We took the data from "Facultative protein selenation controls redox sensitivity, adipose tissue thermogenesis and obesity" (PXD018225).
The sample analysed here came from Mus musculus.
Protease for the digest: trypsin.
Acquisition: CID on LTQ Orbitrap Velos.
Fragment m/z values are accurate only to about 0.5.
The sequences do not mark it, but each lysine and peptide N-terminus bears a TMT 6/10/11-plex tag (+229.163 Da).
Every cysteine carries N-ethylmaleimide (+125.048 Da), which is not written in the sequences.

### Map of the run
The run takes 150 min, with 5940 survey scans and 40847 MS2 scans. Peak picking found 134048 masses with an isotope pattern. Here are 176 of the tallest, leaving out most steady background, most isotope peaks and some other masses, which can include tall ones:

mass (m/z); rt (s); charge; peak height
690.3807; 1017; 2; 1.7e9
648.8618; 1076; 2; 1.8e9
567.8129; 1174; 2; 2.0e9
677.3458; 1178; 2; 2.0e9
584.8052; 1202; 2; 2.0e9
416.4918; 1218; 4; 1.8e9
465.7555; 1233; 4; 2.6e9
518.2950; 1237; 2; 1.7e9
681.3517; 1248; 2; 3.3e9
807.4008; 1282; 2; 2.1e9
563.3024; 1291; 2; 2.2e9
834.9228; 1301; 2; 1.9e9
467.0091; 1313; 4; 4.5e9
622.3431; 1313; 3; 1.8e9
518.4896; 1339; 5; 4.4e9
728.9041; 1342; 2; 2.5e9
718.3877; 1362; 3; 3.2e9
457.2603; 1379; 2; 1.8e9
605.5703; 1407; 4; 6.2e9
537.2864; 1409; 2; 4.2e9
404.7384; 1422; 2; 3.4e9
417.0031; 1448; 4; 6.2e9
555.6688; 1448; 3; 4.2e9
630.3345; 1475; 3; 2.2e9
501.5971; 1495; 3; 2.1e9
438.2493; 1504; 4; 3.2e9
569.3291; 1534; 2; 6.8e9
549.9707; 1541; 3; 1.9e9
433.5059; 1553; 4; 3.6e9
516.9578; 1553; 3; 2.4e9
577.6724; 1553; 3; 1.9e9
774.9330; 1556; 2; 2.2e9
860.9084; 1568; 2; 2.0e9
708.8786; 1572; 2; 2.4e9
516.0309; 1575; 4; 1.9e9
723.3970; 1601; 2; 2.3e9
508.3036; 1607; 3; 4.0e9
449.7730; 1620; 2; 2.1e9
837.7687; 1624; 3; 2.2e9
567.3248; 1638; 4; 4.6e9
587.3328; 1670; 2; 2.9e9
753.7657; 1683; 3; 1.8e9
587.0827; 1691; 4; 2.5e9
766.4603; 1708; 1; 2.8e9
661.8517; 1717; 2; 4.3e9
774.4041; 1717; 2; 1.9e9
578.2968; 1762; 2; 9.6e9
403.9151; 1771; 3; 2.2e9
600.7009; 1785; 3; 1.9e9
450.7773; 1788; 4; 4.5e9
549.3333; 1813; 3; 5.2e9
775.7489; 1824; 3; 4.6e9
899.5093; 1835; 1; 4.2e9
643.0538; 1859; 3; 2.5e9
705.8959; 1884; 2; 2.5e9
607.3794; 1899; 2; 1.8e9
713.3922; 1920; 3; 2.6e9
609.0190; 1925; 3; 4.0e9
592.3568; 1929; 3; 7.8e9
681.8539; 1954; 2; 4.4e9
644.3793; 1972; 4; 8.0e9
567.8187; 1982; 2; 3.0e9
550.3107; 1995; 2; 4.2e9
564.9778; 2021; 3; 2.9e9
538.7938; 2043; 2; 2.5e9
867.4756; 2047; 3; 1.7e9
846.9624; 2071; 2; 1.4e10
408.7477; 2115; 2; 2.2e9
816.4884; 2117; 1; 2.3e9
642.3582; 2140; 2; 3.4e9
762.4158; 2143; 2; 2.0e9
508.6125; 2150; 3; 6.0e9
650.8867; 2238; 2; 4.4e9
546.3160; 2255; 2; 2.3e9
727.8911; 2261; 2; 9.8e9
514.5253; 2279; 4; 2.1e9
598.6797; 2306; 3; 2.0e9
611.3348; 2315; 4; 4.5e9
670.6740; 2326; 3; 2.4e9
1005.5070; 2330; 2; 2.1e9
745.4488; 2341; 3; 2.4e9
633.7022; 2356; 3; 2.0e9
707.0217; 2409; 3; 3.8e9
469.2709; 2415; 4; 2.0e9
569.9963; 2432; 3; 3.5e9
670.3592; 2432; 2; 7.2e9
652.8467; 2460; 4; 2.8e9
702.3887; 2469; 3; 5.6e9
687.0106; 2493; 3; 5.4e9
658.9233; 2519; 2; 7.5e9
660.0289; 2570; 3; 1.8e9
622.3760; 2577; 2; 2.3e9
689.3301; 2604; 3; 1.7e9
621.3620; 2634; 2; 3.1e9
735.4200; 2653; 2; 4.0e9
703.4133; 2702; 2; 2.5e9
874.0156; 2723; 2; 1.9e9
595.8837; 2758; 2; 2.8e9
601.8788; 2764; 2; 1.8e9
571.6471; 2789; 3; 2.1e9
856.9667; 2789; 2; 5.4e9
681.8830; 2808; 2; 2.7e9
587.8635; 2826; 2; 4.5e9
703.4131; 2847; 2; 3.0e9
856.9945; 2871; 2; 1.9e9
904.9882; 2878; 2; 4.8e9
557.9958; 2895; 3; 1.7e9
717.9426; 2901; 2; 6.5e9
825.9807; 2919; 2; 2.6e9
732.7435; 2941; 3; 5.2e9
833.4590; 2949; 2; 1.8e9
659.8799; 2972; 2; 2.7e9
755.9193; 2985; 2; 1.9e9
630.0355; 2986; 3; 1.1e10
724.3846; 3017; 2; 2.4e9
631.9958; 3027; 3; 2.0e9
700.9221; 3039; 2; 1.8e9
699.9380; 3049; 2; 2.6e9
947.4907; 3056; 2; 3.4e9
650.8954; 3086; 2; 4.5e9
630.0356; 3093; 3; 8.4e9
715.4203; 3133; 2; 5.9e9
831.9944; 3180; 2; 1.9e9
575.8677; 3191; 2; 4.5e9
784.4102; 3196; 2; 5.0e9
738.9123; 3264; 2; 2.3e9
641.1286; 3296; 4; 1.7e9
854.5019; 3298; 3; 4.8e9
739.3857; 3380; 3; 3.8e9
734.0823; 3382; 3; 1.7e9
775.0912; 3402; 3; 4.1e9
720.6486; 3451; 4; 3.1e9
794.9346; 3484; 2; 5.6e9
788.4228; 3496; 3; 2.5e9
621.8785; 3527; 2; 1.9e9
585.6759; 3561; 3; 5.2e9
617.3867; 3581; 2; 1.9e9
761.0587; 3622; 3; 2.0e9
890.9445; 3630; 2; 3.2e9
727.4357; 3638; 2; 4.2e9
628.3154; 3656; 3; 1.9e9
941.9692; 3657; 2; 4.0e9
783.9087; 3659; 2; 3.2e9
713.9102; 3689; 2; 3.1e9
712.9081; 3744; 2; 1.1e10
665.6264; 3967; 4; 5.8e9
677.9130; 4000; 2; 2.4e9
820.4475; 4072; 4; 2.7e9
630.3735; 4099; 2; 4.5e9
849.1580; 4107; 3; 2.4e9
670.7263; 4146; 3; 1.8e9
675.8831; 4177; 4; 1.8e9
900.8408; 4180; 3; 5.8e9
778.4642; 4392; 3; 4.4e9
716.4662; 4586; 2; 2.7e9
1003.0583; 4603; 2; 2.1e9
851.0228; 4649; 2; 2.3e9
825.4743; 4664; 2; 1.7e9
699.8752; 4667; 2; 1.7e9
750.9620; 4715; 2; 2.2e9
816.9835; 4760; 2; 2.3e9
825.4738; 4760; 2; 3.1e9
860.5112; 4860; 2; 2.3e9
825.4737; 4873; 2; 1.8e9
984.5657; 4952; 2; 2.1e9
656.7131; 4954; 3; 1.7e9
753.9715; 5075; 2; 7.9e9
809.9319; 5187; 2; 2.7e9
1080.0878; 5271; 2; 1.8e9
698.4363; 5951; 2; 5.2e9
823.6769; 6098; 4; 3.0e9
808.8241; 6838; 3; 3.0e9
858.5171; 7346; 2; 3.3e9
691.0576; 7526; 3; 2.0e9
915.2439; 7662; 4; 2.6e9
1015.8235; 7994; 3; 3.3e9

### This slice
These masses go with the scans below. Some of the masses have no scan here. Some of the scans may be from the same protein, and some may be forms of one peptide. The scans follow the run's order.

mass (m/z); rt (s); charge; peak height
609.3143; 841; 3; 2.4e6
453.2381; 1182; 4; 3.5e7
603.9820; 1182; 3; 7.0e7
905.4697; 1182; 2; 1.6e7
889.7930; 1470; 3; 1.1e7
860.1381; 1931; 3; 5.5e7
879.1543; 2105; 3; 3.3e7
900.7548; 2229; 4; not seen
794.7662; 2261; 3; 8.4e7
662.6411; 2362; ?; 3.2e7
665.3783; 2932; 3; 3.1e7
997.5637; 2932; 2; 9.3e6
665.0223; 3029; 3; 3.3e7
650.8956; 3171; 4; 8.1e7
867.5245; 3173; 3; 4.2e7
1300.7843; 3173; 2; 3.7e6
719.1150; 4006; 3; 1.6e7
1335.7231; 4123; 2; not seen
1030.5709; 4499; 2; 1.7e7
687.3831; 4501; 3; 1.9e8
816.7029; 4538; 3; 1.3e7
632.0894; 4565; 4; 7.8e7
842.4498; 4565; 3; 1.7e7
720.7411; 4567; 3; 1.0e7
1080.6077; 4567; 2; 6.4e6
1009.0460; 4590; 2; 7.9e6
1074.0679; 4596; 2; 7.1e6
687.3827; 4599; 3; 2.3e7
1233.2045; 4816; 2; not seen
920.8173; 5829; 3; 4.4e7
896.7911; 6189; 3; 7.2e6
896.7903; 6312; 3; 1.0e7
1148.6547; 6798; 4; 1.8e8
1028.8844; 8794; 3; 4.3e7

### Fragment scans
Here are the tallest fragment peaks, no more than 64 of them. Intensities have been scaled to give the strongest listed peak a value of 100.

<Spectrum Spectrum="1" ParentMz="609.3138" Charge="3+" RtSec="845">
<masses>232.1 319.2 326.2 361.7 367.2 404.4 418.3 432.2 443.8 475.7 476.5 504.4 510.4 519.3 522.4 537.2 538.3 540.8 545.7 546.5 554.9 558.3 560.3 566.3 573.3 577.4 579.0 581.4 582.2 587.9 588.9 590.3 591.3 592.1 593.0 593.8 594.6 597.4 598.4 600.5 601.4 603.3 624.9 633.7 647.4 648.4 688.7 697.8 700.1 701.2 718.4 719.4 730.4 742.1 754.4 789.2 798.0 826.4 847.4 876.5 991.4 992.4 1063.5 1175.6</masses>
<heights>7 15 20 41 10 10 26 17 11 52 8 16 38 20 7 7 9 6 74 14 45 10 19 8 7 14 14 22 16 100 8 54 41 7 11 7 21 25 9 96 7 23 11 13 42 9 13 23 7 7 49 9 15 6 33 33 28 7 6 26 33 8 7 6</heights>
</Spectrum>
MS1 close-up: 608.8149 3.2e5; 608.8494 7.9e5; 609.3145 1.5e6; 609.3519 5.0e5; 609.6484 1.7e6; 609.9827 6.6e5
Best match: HHM[Oxidation]ALDSAASQLSGR
Conf.: 99%
Other possibilities: none found
Protein: Receptor expression-enhancing protein 6 (Reep6, Q9JM62)
Identified fragments: 545.7 -> b8-18^2+; 590.3 -> b9^2+; 475.7 -> b6^2+; 718.4 -> y7; 554.9 -> b8^2+; 647.4 -> y6; 361.7 -> b4^2+; 510.4 -> b7-18^2+; 754.4 -> b12^2+; 789.2 -> y8; 991.4 -> y10; 798.0 -> b13^2+; 418.3 -> b5^2+; 876.5 -> y9; 697.8 -> b11^2+; 603.3 -> prec-18^3+; 581.4 -> b9-18^2+; 519.3 -> b7^2+; 326.2 -> b3^2+; 560.3 -> y5; 432.2 -> y4; 504.4 -> b2; 730.4 -> y14^2+; 319.2 -> y3; 633.7 -> b10^2+; 624.9 -> b10-18^2+; 367.2 -> b1; 719.4 -> y7 isotope; 648.4 -> y6 isotope; 992.4 -> y10 isotope; 232.1 -> y2; 826.4 -> b14^2+; 1175.6 -> y12

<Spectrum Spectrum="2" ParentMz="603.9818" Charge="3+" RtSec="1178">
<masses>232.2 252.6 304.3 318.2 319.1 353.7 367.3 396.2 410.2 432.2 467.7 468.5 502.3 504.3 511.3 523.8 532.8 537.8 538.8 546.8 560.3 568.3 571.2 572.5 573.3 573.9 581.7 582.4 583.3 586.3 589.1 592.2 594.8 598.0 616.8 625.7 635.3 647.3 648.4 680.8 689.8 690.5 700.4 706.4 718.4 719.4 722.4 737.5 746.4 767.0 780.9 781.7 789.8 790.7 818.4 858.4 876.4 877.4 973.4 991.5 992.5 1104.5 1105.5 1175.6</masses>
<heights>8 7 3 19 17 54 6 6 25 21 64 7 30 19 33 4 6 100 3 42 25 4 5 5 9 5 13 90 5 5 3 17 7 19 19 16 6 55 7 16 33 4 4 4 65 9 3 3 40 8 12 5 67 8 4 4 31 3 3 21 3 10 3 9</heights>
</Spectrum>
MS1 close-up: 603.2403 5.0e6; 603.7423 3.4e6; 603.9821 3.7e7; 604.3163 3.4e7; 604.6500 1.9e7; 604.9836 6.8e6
Compared with scan 1, this peptide measures about 16.00 Da lighter. Recurring here: scan 1's y3, y4, y5, y6, y7, y9, y10 and y12. Shifted by that mass, divided by the ion's charge: scan 1's b3^2+ to 318.2, b4^2+ to 353.7, b5^2+ to 410.2, b6^2+ to 467.7, b7^2+ to 511.3.
Best match: HHMALDSAASQLSGR
Conf.: 99%
Other possibilities: none found
Protein: Receptor expression-enhancing protein 6 (Reep6, Q9JM62)
Identified fragments: 537.8 -> b8-18^2+; 582.4 -> b9^2+; 789.8 -> b13^2+; 718.4 -> y7; 467.7 -> b6^2+; 647.3 -> y6; 353.7 -> b4^2+; 546.8 -> b8^2+; 746.4 -> b12^2+; 689.8 -> b11^2+; 511.3 -> b7^2+; 876.4 -> y9; 502.3 -> b7-18^2+; 560.3 -> y5; 410.2 -> b5^2+; 432.2 -> y4; 991.5 -> y10; 598.0 -> prec-18^3+; 318.2 -> b3^2+; 504.3 -> b2; 616.8 -> b10-18^2+; 319.1 -> y3; 680.8 -> b11-18^2+; 625.7 -> b10^2+; 780.9 -> b13-18^2+; 1104.5 -> y11; 719.4 -> y7 isotope; 573.3 -> b9-18^2+; 1175.6 -> y12; 232.2 -> y2; 252.6 -> b2^2+; 648.4 -> y6 isotope; 367.3 -> b1; 635.3 -> b3; 706.4 -> b4; 818.4 -> b14^2+; 858.4 -> y9-18; 700.4 -> y7-18; 992.5 -> y10 isotope; 973.4 -> y10-18; 722.4 -> y14^2+; 877.4 -> y9 isotope; 1105.5 -> y11 isotope

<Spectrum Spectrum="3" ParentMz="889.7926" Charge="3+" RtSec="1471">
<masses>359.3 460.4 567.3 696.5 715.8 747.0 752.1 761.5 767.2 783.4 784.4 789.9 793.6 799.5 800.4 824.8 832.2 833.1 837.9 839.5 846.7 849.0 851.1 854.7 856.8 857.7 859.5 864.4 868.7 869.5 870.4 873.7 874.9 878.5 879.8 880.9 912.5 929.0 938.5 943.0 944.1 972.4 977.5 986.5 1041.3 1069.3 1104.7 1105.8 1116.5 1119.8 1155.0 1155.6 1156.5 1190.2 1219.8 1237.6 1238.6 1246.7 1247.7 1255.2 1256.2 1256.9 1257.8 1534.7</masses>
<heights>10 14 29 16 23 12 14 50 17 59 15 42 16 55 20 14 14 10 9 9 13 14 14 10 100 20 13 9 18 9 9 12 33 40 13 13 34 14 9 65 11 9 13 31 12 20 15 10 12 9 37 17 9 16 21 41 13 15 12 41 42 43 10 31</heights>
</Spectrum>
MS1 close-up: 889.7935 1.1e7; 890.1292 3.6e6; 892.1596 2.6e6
Best match: ETAGSTNSRPSIPVEESPGRNPGV
Conf.: 90%
Other possibilities: none found
Protein: Metal transporter CNNM3 (Cnnm3, Q32NY4)
Identified fragments: 943.0 -> b16^2+; 783.4 -> y8; 799.5 -> b21^3+; 761.5 -> b20^3+; 1237.6 -> y12; 878.5 -> b15^2+; 1155.0 -> y23^2+; 912.5 -> y9; 986.5 -> b17^2+; 1534.7 -> y15; 567.3 -> b9^2+; 715.8 -> b12^2+; 1069.3 -> y21^2+; 696.5 -> y7; 784.4 -> y8 isotope; 1104.7 -> y22^2+; 460.4 -> b2; 1238.6 -> y12 isotope; 977.5 -> b8 or b17-18^2+; 1116.5 -> b9-17; 1041.3 -> y10; 359.3 -> b1

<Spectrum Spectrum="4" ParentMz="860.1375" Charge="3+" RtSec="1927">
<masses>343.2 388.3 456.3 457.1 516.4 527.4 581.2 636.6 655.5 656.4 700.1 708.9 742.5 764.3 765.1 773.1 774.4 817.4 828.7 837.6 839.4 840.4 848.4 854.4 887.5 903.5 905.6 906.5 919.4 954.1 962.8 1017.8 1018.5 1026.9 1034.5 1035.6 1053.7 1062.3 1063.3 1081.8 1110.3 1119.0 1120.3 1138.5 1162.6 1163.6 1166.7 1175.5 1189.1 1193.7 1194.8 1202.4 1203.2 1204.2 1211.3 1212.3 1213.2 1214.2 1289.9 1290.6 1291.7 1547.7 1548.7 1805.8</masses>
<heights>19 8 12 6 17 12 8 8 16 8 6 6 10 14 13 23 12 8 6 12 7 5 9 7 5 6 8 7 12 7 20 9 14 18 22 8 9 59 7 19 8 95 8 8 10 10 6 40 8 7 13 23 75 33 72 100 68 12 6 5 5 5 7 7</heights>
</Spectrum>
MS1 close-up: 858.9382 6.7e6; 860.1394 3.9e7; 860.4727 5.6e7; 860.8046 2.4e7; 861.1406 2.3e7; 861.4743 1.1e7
Best match: LLAQSYEQQQEQEKLER
Conf.: 99%
Other possibilities: none found
Protein: Angiomotin-like protein 2 (Amotl2, Q8K371)
Identified fragments: 1119.0 -> y16^2+; 1062.3 -> y15^2+; 773.1 -> y10^2+; 1202.4 -> b16^2+; 1034.5 -> b7; 962.8 -> y13^2+; 343.2 -> b1; 1081.8 -> b14^2+; 1026.9 -> y14^2+; 516.4 -> y6^2+; 655.5 -> b4; 456.3 -> b2; 774.4 -> y4 or b11^2+; 919.4 -> y12^2+; 837.6 -> y11^2+; 527.4 -> b3; 742.5 -> b5; 1162.6 -> b8; 1035.6 -> b7 isotope; 905.6 -> b6; 656.4 -> b4 isotope; 854.4 -> prec-18^3+; 1193.7 -> b16-18^2+; 708.9 -> y9^2+; 903.5 -> y5; 887.5 -> b6-18; 1547.7 -> b11

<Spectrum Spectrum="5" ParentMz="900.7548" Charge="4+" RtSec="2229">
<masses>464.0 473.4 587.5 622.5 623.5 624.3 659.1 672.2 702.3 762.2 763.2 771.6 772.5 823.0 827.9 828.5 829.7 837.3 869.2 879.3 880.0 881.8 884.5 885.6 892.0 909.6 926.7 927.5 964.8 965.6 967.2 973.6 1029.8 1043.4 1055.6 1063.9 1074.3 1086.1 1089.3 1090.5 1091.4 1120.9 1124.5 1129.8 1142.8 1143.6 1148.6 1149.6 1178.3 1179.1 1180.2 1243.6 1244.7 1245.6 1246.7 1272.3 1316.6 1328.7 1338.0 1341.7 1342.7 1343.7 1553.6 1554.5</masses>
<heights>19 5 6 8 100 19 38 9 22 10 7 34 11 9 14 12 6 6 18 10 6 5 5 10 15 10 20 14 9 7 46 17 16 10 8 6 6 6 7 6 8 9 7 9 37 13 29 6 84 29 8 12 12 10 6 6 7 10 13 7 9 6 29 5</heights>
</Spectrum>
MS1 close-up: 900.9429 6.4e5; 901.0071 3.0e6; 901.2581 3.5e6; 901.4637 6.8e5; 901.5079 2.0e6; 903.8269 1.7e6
Best match: TQQDKADAPQIQSSTSLVTSEPVTRPK
Conf.: 99%
Other possibilities: none found
Protein: Friend virus susceptibility protein 1 (Fv1, P70213)
Identified fragments: 623.5 -> b7^2+; 1178.3 -> y20^2+; 967.2 -> y23^3+; 659.1 -> b8^2+; 1142.8 -> y8 or y19^2+; 771.6 -> b10^2+; 702.3 -> b4; 926.7 -> y6; 464.0 -> y6^2+; 973.6 -> y16^2+; 1029.8 -> b15^2+; 892.0 -> b12^2+; 927.5 -> y6 isotope; 827.9 -> b11^2+; 1338.0 -> b21^2+; 1243.6 -> y9; 1043.4 -> b25^3+; 762.2 -> y19^3+; 1328.7 -> b21-18^2+; 909.6 -> y15^2+ or y6-17; 964.8 -> y16-18^2+; 1129.8 -> b17^2+; 672.2 -> y10^2+; 1342.7 -> y10; 622.5 -> y9^2+; 1055.6 -> y7; 1316.6 -> b8; 1343.7 -> y10 isotope; 587.5 -> b3; 473.4 -> y2

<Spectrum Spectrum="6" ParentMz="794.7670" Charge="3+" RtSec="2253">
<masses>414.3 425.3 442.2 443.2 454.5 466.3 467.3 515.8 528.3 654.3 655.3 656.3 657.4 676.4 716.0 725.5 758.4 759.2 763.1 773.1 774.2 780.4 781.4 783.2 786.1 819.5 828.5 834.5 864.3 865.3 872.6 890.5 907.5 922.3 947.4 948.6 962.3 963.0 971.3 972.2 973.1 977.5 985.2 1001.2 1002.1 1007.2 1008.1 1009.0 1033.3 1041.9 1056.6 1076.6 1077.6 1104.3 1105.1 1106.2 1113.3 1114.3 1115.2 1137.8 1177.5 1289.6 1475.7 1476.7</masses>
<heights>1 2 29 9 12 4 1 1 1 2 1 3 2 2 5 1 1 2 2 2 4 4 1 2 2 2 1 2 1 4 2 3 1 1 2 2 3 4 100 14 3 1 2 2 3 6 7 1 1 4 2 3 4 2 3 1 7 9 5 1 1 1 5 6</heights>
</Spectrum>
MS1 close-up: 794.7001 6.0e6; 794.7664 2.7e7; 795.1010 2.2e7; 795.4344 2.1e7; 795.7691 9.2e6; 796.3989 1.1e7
Best match: ALNQYQTQLGEPRPDLGPR
Conf.: 99%
Other possibilities: none found
Protein: Prolyl 3-hydroxylase 3 (P3h3, Q8CG70)
Identified fragments: 971.3 -> b15^2+; 442.2 -> y4; 454.5 -> y8^2+; 443.2 -> y4 isotope; 1475.7 -> b11; 656.3 -> b4; 890.5 -> y8-17; 985.2 -> y17^2+; 654.3 -> y6; 819.5 -> b5; 657.4 -> b4 isotope; 655.3 -> y6 isotope

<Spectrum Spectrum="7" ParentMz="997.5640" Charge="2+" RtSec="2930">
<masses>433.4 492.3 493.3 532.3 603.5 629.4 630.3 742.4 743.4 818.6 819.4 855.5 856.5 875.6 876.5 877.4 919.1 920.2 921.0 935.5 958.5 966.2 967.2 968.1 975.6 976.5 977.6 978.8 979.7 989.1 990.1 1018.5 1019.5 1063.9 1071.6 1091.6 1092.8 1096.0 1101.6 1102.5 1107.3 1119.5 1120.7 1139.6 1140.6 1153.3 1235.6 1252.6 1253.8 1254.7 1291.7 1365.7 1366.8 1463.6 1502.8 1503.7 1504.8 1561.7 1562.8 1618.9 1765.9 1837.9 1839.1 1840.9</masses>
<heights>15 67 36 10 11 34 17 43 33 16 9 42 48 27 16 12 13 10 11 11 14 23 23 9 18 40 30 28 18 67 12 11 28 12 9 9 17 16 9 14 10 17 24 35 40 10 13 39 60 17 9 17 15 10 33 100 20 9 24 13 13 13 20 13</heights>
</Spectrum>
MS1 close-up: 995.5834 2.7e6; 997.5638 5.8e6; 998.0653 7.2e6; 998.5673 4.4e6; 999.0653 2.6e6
Best match: FDHILYTGNTAVGK
Conf.: 99%
Other possibilities: none found
Protein: Aldehyde dehydrogenase family 3 member A2 (Aldh3a2, P47740)
Identified fragments: 492.3 -> b2; 742.4 -> b4; 855.5 -> b5; 976.5 -> y8; 1252.6 -> y10; 1139.6 -> y9; 629.4 -> b3; 1502.8 -> y12; 977.6 -> y8 isotope; 875.6 -> y7; 1365.7 -> y11; 1119.5 -> b7; 630.3 -> b3 isotope; 818.6 -> y6; 876.5 -> y7 isotope; 1366.8 -> y11 isotope; 433.4 -> y2; 958.5 -> y8-18; 1618.9 -> b13; 603.5 -> y4; 1018.5 -> b6; 532.3 -> y3; 1101.6 -> b7-18; 1561.7 -> b12; 1091.6 -> a7; 819.4 -> y6 isotope

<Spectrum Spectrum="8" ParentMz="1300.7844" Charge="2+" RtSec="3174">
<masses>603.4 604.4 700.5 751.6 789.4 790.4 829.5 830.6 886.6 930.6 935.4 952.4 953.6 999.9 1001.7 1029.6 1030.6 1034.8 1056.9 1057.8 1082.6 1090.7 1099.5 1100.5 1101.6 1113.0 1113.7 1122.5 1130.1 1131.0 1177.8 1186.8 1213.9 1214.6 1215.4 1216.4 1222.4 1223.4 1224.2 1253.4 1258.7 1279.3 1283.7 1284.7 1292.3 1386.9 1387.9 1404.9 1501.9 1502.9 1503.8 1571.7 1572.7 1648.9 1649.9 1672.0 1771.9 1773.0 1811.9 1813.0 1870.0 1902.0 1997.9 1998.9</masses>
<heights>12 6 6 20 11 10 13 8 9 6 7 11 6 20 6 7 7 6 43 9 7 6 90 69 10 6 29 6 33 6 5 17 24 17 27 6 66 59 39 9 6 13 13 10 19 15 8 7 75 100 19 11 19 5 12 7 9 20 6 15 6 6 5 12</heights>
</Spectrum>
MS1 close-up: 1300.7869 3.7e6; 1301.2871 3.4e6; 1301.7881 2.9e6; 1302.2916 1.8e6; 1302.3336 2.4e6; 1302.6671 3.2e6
Best match: IKETVKDFYGENIK
Conf.: 99%
Other possibilities: none found
Protein: Aldehyde dehydrogenase family 3 member A2 (Aldh3a2, P47740)
Identified fragments: 1099.5 -> y7; 1501.9 -> b7; 1100.5 -> y7 isotope; 1056.9 -> b12^2+; 1130.1 -> y13^2+; 751.6 -> b7^2+; 1214.6 -> y8; 1386.9 -> b6; 829.5 -> b3; 603.4 -> y3; 952.4 -> y6; 789.4 -> y5; 1571.7 -> y9; 886.6 -> y11^2+; 1771.9 -> y11; 1387.9 -> b6 isotope; 830.6 -> b3 isotope; 935.4 -> y6-17; 1029.6 -> b5; 1082.6 -> y7-17; 604.4 -> y3 isotope; 930.6 -> b4; 953.6 -> y6 isotope; 1811.9 -> b9; 700.5 -> b2; 1001.7 -> a5; 1648.9 -> b8

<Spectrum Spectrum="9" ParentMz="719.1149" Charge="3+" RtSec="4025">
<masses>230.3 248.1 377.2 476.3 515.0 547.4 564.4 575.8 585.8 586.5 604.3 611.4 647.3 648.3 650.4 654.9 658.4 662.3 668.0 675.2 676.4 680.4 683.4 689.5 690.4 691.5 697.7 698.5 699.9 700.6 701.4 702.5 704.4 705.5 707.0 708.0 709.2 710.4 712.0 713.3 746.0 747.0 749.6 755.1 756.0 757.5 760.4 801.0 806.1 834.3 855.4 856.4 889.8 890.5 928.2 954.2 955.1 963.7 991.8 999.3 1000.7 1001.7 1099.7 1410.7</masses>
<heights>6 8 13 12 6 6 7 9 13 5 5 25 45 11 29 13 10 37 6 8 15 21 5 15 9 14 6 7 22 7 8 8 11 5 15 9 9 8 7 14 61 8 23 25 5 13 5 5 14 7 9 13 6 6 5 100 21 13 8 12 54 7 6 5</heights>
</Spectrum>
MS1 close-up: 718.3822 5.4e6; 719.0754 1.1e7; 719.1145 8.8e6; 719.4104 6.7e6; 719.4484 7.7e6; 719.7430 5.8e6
Best match: not identified

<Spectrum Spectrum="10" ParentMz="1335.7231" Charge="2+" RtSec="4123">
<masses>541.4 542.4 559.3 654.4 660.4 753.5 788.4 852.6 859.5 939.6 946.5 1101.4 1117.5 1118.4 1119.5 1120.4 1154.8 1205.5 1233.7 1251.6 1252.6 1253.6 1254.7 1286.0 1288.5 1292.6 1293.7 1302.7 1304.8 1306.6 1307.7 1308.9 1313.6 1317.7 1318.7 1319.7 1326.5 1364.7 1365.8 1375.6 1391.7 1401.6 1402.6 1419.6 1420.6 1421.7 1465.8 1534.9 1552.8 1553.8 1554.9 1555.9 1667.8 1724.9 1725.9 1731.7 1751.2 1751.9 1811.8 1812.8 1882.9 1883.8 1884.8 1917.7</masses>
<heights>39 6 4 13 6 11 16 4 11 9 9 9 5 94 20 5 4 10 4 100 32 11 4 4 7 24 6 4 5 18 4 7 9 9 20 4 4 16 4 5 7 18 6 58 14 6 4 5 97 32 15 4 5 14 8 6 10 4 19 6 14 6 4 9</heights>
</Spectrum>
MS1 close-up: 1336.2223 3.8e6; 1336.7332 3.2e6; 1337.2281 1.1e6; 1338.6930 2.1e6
Best match: AGNSTQASGDSTLPSQSVVIPGVLR
Conf.: 99%
Other possibilities: none found
Protein: KICSTOR complex protein SZT2 (Szt2, A2A9C3)
Identified fragments: 1251.6 -> y12; 1552.8 -> y15; 1118.4 -> b10; 1419.6 -> b13; 541.4 -> y5; 1252.6 -> y12 isotope; 1553.8 -> y15 isotope; 1119.5 -> b10 isotope; 1811.8 -> y18; 1306.6 -> b12; 1401.6 -> b13-18; 788.4 -> b6; 1364.7 -> y13; 1420.6 -> b13 isotope; 1724.9 -> y17; 1882.9 -> y19; 654.4 -> y6; 859.5 -> b7; 753.5 -> y7; 1205.5 -> b11; 939.6 -> y9; 1101.4 -> b10-17; 946.5 -> b8; 1725.9 -> y17 isotope; 1391.7 -> a13; 1288.5 -> b12-18; 660.4 -> b5; 1812.8 -> y18 isotope; 1731.7 -> b16; 1883.8 -> y19 isotope; 1534.9 -> y15-18; 1667.8 -> y16; 1465.8 -> y14; 852.6 -> y8; 1307.7 -> b12 isotope; 1233.7 -> y12-18; 1154.8 -> y11; 1365.8 -> y13 isotope; 559.3 -> b4

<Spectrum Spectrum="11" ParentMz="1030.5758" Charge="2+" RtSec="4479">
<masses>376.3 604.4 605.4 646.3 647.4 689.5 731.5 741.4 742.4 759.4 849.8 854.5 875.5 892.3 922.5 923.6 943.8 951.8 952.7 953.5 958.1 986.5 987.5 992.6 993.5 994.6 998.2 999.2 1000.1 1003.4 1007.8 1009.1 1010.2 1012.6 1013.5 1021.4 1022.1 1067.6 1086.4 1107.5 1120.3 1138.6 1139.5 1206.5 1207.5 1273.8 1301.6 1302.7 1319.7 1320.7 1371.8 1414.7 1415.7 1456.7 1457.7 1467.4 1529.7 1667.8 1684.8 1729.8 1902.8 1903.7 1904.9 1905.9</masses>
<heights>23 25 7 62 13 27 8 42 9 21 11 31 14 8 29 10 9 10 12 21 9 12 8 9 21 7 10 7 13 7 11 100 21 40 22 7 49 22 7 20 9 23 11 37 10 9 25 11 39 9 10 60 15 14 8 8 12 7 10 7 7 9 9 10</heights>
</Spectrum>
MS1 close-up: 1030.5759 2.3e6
Best match: TSLDLYANVIHCK
Conf.: 99%
Other possibilities: none found
Protein: Isocitrate dehydrogenase [NAD] subunit gamma 1, mitochondrial (Idh3g, P70404)
Identified fragments: 646.3 -> b4; 1414.7 -> y9; 741.4 -> y3; 1319.7 -> b10; 1206.5 -> b9; 854.5 -> y4; 922.5 -> b6; 1301.6 -> y8; 604.4 -> y2; 1138.6 -> y7; 376.3 -> y1; 1067.6 -> y6; 759.4 -> b5; 953.5 -> y5; 993.5 -> b7; 1107.5 -> b8; 1415.7 -> y9 isotope; 1456.7 -> b11; 647.4 -> b4 isotope; 1529.7 -> y10; 1139.5 -> y7 isotope; 923.6 -> b6 isotope; 1207.5 -> b9 isotope; 1684.8 -> b12; 742.4 -> y3 isotope; 1320.7 -> b10 isotope; 1457.7 -> b11 isotope; 731.5 -> a5; 1021.4 -> prec-18^2+; 1729.8 -> y12; 994.6 -> b7 isotope; 1667.8 -> b12-17; 605.4 -> y2 isotope

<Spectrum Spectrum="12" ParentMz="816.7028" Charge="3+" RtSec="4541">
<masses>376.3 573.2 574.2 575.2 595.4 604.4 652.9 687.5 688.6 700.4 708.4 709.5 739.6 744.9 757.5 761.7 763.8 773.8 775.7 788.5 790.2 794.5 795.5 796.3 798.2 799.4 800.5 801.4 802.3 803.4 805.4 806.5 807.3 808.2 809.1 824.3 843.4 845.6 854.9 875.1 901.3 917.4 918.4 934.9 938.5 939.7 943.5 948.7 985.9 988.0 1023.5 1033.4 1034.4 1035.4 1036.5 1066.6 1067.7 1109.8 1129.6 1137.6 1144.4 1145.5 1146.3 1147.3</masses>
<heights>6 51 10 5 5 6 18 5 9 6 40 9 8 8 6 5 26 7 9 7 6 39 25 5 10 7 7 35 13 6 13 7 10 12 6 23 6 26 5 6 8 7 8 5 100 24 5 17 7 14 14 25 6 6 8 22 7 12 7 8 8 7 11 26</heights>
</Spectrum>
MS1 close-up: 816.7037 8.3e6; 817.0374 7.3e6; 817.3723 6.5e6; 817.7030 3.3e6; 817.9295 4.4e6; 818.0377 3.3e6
Best match: SPCYIDRDCDLDVACR
Conf.: 99%
Other possibilities: none found
Protein: Aldehyde dehydrogenase family 3 member A2 (Aldh3a2, P47740)
Identified fragments: 938.5 -> b12^2+; 573.2 -> y4; 708.4 -> y10^2+; 801.4 -> y6; 1033.4 -> b6; 824.3 -> b10^2+; 1066.6 -> y15^2+; 652.9 -> b8^2+; 988.0 -> b13^2+; 1023.5 -> b14^2+; 802.3 -> y6 isotope; 805.4 -> b4; 574.2 -> y4 isotope; 918.4 -> b5; 1137.6 -> b15^2+; 1144.4 -> y8; 806.5 -> b4 isotope; 1145.5 -> y8 isotope; 1034.4 -> b6 isotope; 595.4 -> b7^2+

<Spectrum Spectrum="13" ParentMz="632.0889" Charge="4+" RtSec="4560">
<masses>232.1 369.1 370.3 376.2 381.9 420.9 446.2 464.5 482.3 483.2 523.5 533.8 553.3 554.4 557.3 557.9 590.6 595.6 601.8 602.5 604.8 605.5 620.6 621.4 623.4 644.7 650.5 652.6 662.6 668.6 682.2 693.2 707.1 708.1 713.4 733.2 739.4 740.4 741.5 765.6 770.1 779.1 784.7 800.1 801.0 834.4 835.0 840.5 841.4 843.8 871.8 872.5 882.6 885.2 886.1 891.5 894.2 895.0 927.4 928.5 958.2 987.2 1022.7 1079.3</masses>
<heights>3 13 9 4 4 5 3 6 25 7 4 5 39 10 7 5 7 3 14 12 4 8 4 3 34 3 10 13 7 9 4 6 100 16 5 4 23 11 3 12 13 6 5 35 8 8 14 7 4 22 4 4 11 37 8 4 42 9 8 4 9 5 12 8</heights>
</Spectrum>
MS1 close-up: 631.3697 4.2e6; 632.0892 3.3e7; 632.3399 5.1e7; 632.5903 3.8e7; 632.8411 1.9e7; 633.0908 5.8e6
Best match: VPASEAFRDPIWSTWALHGR
Conf.: 99%
Other possibilities: none found
Protein: Myogenesis-regulating glycosidase (Myorg, Q69ZQ1)
Identified fragments: 707.1 -> b11^2+; 894.2 -> b14^2+; 553.3 -> y5; 885.2 -> b14-18^2+; 800.1 -> b12^2+; 482.3 -> y4; 739.4 -> y6; 843.8 -> b13^2+; 601.8 -> b9^2+; 369.1 -> y3; 765.6 -> b18^3+; 1022.7 -> b16^2+; 740.4 -> y6 isotope; 650.5 -> b10^2+; 554.4 -> y5 isotope; 927.4 -> y8; 1079.3 -> b17^2+; 840.5 -> y7; 483.2 -> y4 isotope; 557.3 -> y9^2+; 662.6 -> y11^2+; 713.4 -> b5; 987.2 -> b15^2+; 420.9 -> y7^2+; 841.4 -> y7 isotope; 928.5 -> y8 isotope; 232.1 -> y2

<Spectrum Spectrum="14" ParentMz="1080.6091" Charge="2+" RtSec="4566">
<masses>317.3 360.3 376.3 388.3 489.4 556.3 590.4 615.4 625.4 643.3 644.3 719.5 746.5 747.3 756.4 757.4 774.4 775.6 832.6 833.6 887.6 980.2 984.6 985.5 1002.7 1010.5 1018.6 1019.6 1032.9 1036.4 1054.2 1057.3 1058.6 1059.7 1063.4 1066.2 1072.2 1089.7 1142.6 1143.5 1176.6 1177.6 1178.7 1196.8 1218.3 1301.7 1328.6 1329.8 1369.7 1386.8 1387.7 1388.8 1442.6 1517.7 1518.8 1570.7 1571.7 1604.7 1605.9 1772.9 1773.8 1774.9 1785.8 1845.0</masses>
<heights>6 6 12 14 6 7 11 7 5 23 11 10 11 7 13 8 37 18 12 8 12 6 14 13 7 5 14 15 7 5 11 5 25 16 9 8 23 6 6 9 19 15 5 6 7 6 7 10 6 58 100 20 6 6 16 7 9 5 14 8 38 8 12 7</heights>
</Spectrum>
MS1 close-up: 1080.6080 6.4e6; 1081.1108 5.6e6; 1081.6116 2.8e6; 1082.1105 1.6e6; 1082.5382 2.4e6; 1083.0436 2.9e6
Best match: SAPASMPISAGELETLK
Conf.: 99%
Other possibilities: none found
Protein: KICSTOR complex protein SZT2 (Szt2, A2A9C3)
Identified fragments: 1386.8 -> y11; 774.4 -> b6; 643.3 -> b5; 1176.6 -> y9; 775.6 -> b6 isotope; 1177.6 -> y9 isotope; 1018.6 -> y7; 388.3 -> b2; 984.6 -> b8; 756.4 -> b6-18; 832.6 -> y5; 376.3 -> y1; 644.3 -> b5 isotope; 590.4 -> y3; 746.5 -> a6; 719.5 -> y4; 833.6 -> y5 isotope; 1772.9 -> y15; 1570.7 -> b14; 556.3 -> b4; 615.4 -> a5; 489.4 -> y2; 1517.7 -> y12; 1142.6 -> b10; 360.3 -> a2; 1089.7 -> y8; 317.3 -> b1; 625.4 -> b5-18

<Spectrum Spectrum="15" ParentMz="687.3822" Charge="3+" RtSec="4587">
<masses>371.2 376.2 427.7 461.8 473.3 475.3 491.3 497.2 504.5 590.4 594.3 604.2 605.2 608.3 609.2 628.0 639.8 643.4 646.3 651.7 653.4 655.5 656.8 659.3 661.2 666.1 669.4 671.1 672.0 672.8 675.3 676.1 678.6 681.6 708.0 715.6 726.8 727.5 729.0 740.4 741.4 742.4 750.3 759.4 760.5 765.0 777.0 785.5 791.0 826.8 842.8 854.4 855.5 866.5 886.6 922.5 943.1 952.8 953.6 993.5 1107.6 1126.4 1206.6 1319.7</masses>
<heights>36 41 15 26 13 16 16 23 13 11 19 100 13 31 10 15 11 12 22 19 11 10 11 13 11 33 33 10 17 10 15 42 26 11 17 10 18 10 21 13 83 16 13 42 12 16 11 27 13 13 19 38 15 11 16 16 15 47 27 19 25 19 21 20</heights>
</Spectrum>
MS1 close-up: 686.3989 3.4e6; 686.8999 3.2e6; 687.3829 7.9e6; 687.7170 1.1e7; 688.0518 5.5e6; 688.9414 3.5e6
The same neutral mass as scan 11, at another charge, but 2 min later. Recurring here: that scan's b7, b8, b9, b10, y1, y3, y4 and y5.
Best match: TSLDLYANVIHCK
Conf.: 99%
Other possibilities: none found
Protein: Isocitrate dehydrogenase [NAD] subunit gamma 1, mitochondrial (Idh3g, P70404)
Identified fragments: 604.2 -> b9^2+ or y2; 741.4 -> y3; 759.4 -> b5; 376.2 -> y1; 854.4 -> y4; 371.2 -> y3^2+; 953.6 -> y5; 461.8 -> b6^2+; 1107.6 -> b8; 497.2 -> b7^2+; 646.3 -> b4; 729.0 -> b11^2+; 1206.6 -> b9; 1319.7 -> b10; 993.5 -> b7; 708.0 -> y9^2+; 922.5 -> b6; 742.4 -> y3 isotope; 427.7 -> y4^2+; 855.5 -> y4 isotope; 760.5 -> b5 isotope; 681.6 -> prec-18^3+

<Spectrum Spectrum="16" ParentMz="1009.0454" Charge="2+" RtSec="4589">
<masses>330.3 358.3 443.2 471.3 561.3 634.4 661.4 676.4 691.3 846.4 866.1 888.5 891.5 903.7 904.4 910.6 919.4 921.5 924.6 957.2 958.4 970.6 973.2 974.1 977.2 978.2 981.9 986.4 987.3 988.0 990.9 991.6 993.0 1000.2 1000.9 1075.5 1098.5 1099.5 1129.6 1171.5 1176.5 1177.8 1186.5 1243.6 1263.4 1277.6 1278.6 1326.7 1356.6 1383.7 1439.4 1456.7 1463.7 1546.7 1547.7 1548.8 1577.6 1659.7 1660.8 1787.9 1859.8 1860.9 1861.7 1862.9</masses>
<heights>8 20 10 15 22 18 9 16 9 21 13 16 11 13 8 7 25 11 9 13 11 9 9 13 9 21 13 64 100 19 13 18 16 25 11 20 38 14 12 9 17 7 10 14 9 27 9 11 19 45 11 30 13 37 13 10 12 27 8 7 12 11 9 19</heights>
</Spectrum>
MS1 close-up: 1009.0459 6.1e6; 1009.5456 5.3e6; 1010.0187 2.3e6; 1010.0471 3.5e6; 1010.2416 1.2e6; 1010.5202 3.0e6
Best match: QIYGCPLGGIGGGTITR
Conf.: 99%
Other possibilities: none found
Protein: Non-lysosomal glucosylceramidase (Gba2, Q69ZF3)
Identified fragments: 1383.7 -> y14; 1098.5 -> y12; 1546.7 -> y15; 1659.7 -> y16; 919.4 -> b5; 1000.2 -> prec-18^2+; 358.3 -> b1; 1356.6 -> b10; 634.4 -> b3; 888.5 -> y10; 471.3 -> b2; 1243.6 -> b9; 1099.5 -> y12 isotope; 1547.7 -> y15 isotope; 1129.6 -> b7; 891.5 -> a5; 1326.7 -> y13; 1186.5 -> b8; 443.2 -> a2; 661.4 -> y7; 691.3 -> b4; 330.3 -> a1; 1660.8 -> y16 isotope

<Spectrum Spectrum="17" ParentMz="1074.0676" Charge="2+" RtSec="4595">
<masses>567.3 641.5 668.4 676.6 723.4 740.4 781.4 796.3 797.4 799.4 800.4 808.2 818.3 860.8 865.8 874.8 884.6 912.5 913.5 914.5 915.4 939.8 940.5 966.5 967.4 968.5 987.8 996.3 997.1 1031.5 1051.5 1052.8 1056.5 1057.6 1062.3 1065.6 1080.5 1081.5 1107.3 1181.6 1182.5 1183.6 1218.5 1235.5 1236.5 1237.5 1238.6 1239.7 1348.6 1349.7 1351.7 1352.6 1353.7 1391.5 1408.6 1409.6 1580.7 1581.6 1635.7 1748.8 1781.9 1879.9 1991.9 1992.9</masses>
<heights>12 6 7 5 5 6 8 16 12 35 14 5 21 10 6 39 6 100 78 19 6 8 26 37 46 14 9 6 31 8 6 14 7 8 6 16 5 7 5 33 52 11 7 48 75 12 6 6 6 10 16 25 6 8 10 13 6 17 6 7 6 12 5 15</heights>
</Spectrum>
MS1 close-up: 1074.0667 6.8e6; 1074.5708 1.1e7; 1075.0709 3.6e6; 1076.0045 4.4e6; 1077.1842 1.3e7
Best match: HTVTMIPGDGIGPELMLH
Conf.: 99%
Other possibilities: none found
Protein: Isocitrate dehydrogenase [NAD] subunit gamma 1, mitochondrial (Idh3g, P70404)
Identified fragments: 912.5 -> b6; 1235.5 -> y12; 966.5 -> y9; 799.4 -> b5; 1181.6 -> b9; 796.3 -> y7; 1351.7 -> b11; 800.4 -> b5 isotope; 567.3 -> b3; 1408.6 -> b12; 781.4 -> b5-18; 668.4 -> b4; 1081.5 -> y10; 884.6 -> a6; 1348.6 -> y13; 1238.6 -> b10; 740.4 -> y14^2+; 1580.7 -> y15; 1239.7 -> b10 isotope; 1991.9 -> b17

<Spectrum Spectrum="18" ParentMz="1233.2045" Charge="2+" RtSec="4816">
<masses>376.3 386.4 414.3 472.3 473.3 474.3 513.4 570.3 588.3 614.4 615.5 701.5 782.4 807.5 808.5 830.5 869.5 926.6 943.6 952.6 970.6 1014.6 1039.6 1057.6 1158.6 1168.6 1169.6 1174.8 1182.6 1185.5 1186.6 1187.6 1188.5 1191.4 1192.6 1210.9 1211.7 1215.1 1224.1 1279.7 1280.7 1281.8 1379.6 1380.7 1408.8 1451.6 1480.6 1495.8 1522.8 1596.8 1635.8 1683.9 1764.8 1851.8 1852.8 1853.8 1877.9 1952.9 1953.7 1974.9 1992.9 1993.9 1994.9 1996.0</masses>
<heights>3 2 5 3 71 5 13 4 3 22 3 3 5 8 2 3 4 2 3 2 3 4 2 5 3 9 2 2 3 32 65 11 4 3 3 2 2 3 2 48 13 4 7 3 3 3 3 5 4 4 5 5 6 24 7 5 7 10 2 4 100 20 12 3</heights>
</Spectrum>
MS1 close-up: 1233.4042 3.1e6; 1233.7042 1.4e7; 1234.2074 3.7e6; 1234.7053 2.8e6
Best match: ALVTPASTSEPPAALELDPK
Conf.: 99%
Other possibilities: none found
Protein: Receptor expression-enhancing protein 6 (Reep6, Q9JM62)
Identified fragments: 1992.9 -> b18; 473.3 -> y2; 1186.6 -> b10; 1279.7 -> y10; 1851.8 -> y16; 614.4 -> b4; 1993.9 -> b18 isotope; 1280.7 -> y10 isotope; 513.4 -> b3; 1187.6 -> b10 isotope; 1952.9 -> y17; 1168.6 -> b10-18; 1877.9 -> b17; 1852.8 -> y16 isotope; 1764.8 -> b16; 474.3 -> y2 isotope; 1635.8 -> b15; 1057.6 -> b9; 782.4 -> b6; 414.3 -> b2; 1495.8 -> y12; 1683.9 -> y14; 1596.8 -> y13; 869.5 -> b7; 1522.8 -> b14; 1014.6 -> y7; 1974.9 -> b18-18; 570.3 -> y3-18; 943.6 -> y6; 1408.8 -> y11; 970.6 -> b8; 1182.6 -> y9; 1451.6 -> b13; 615.5 -> b4 isotope; 588.3 -> y3; 701.5 -> y4; 1158.6 -> a10; 830.5 -> y5; 376.3 -> y1; 952.6 -> b8-18; 1039.6 -> b9-18; 1953.7 -> y17 isotope; 1169.6 -> b10-18 isotope

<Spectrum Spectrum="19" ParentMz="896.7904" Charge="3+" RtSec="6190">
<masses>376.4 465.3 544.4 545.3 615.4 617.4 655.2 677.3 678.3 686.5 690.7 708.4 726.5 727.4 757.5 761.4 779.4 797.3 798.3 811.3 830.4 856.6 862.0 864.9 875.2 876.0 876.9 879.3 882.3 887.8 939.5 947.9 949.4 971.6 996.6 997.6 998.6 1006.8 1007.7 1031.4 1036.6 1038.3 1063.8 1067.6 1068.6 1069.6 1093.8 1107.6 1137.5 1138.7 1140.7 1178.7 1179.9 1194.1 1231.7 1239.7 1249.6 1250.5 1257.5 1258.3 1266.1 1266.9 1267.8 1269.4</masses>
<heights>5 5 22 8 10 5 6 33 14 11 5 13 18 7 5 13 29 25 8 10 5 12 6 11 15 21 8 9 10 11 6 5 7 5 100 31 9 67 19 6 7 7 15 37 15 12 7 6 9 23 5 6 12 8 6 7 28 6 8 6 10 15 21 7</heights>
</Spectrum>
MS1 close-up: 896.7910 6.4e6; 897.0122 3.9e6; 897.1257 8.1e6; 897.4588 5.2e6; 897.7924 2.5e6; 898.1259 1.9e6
Best match: TNTAVRPYCFIEFDNFIQR
Conf.: 99%
Other possibilities: none found
Protein: Vesicle-trafficking protein SEC22a (Sec22a, Q8BH47)
Identified fragments: 1006.8 -> b14^2+; 677.3 -> y5; 779.4 -> y11^2+; 875.2 -> b12^2+; 1063.8 -> b15^2+; 678.3 -> y5 isotope; 1179.9 -> y18^2+; 811.3 -> b11^2+; 1137.5 -> b16^2+; 1257.5 -> b18^2+; 1036.6 -> y15^2+; 939.5 -> y7; 617.4 -> b4

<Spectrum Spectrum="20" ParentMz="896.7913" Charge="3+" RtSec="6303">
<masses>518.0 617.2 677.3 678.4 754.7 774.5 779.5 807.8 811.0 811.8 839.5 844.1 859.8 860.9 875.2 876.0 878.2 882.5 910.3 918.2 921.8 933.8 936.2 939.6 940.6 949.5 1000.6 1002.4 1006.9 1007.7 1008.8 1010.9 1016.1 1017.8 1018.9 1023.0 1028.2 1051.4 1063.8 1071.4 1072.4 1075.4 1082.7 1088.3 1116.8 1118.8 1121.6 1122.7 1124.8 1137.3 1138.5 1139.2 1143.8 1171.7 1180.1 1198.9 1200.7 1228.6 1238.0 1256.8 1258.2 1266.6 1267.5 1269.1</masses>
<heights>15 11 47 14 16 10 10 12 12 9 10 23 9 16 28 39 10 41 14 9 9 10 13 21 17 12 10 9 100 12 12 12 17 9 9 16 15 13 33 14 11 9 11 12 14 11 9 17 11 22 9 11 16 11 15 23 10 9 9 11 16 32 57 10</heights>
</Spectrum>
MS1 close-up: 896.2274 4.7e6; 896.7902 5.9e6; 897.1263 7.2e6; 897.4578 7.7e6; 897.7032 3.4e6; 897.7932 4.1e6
Same precursor as scan 19, but 2 min later. Shared peaks include that scan's b4, b11^2+, b14^2+, b15^2+, b16^2+, y5 and y7.
Best match: TNTAVRPYCFIEFDNFIQR
Conf.: 99%
Other possibilities: none found
Protein: Vesicle-trafficking protein SEC22a (Sec22a, Q8BH47)
Identified fragments: 1006.9 -> b14^2+; 677.3 -> y5; 1063.8 -> b15^2+; 1137.3 -> b16^2+; 939.6 -> y7; 1122.7 -> y17^2+; 754.7 -> b10^2+; 678.4 -> y5 isotope; 811.0 -> b11^2+; 617.2 -> b4

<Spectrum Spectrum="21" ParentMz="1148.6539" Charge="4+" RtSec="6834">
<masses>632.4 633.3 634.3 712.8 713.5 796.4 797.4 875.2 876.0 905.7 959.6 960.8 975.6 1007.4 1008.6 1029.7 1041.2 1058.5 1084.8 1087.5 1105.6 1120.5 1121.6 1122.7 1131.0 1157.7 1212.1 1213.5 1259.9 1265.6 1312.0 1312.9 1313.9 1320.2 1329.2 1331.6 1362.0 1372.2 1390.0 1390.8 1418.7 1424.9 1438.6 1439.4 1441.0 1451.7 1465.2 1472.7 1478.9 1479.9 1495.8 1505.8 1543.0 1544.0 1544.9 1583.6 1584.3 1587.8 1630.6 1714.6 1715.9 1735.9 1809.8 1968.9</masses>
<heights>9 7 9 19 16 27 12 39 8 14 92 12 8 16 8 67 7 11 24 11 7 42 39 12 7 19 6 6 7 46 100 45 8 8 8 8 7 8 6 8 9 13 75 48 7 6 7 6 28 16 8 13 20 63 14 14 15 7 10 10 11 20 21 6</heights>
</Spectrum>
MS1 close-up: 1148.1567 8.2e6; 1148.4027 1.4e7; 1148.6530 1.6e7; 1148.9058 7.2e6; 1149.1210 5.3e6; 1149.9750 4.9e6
Best match: not identified

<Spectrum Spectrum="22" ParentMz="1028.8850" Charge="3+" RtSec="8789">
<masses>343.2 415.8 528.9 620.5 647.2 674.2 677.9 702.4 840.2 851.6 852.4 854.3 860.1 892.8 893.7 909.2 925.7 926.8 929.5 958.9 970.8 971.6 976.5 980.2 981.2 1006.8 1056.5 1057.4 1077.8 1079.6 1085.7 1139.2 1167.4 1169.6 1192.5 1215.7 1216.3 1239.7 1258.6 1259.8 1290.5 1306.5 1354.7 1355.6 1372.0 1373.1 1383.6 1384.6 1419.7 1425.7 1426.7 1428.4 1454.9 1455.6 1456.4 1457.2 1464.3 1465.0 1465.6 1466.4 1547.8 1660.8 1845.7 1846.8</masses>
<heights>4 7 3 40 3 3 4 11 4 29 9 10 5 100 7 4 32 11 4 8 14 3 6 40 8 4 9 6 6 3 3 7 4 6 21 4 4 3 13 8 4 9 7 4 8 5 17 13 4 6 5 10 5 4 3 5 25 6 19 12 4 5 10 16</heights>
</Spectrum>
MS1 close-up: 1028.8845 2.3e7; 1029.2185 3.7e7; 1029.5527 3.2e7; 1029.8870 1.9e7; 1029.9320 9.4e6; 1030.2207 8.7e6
Best match: LMCPQEIVDYIADKKDVYE
Conf.: 99%
Other possibilities: none found
Protein: Acyl carrier protein, mitochondrial (Ndufab1, Q9CR21)
Identified fragments: 892.8 -> b16^3+; 620.5 -> y6^2+; 980.2 -> b18^3+; 925.7 -> b17^3+; 851.6 -> y10^2+; 1192.5 -> y16^2+; 1383.6 -> b9; 1384.6 -> b9 isotope; 702.4 -> b3; 854.3 -> b15^3+; 1845.7 -> b13; 1056.5 -> b6; 1306.5 -> y17^2+; 1372.0 -> y18^2+; 958.9 -> y12^2+; 1354.7 -> y7; 1425.7 -> y8; 1169.6 -> b7; 1057.4 -> b6 isotope; 1426.7 -> y8 isotope; 677.9 -> y7^2+; 1355.6 -> y7 isotope; 343.2 -> b1; 1239.7 -> y6; 674.2 -> a3; 1079.6 -> y14^2+

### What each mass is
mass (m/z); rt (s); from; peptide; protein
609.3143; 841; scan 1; HHM[Oxidation]ALDSAASQLSGR; Reep6
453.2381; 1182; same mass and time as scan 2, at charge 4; HHMALDSAASQLSGR; Reep6
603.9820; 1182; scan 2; HHMALDSAASQLSGR; Reep6
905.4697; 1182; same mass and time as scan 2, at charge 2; HHMALDSAASQLSGR; Reep6
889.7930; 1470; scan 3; ETAGSTNSRPSIPVEESPGRNPGV; Cnnm3
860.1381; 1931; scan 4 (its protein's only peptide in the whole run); LLAQSYEQQQEQEKLER; Amotl2 (rests on one peptide)
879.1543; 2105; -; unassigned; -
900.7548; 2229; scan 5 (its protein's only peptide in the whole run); TQQDKADAPQIQSSTSLVTSEPVTRPK; Fv1 (rests on one peptide)
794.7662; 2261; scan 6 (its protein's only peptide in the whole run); ALNQYQTQLGEPRPDLGPR; P3h3 (rests on one peptide)
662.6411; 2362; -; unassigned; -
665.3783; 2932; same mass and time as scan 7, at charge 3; FDHILYTGNTAVGK; Aldh3a2
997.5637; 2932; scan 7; FDHILYTGNTAVGK; Aldh3a2
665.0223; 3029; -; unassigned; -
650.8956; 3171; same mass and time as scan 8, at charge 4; IKETVKDFYGENIK; Aldh3a2
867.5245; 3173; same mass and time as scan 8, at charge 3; IKETVKDFYGENIK; Aldh3a2
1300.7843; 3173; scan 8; IKETVKDFYGENIK; Aldh3a2
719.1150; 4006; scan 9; unassigned; -
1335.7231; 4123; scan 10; AGNSTQASGDSTLPSQSVVIPGVLR; Szt2
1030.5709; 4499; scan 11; TSLDLYANVIHCK; Idh3g
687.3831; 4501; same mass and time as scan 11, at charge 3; TSLDLYANVIHCK; Idh3g
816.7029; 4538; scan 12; SPCYIDRDCDLDVACR; Aldh3a2
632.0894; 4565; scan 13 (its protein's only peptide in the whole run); VPASEAFRDPIWSTWALHGR; Myorg (rests on one peptide)
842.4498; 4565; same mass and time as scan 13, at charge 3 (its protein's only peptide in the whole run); VPASEAFRDPIWSTWALHGR; Myorg (rests on one peptide)
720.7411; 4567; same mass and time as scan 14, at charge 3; SAPASMPISAGELETLK; Szt2
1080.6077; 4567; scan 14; SAPASMPISAGELETLK; Szt2
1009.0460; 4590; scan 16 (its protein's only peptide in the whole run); QIYGCPLGGIGGGTITR; Gba2 (rests on one peptide)
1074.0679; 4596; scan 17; HTVTMIPGDGIGPELMLH; Idh3g
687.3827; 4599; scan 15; TSLDLYANVIHCK; Idh3g
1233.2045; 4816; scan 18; ALVTPASTSEPPAALELDPK; Reep6
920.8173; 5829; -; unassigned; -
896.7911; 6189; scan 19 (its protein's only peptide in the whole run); TNTAVRPYCFIEFDNFIQR; Sec22a (rests on one peptide)
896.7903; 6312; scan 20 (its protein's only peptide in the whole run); TNTAVRPYCFIEFDNFIQR; Sec22a (rests on one peptide)
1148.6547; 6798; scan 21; unassigned; -
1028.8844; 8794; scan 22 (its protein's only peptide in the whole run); LMCPQEIVDYIADKKDVYE; Ndufab1 (rests on one peptide)

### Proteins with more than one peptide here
- Scans 1, 2 and 18: 2 peptides of Receptor expression-enhancing protein 6 (Reep6, Q9JM62). These scans cover residues 147-161 and 182-201 of its 201 residues.
- Scans 7, 8 and 12: 3 peptides of Aldehyde dehydrogenase family 3 member A2 (Aldh3a2, P47740). These scans cover residues 178-191, 212-227 and 261-274 of its 484 residues.
- Scans 10 and 14: 2 peptides of KICSTOR complex protein SZT2 (Szt2, A2A9C3). These scans cover residues 1087-1111 and 2824-2840 of its 3431 residues.
- Scans 11, 15 and 17: 2 peptides of Isocitrate dehydrogenase [NAD] subunit gamma 1, mitochondrial (Idh3g, P70404). These scans cover residues 55-72 and 137-149 of its 393 residues.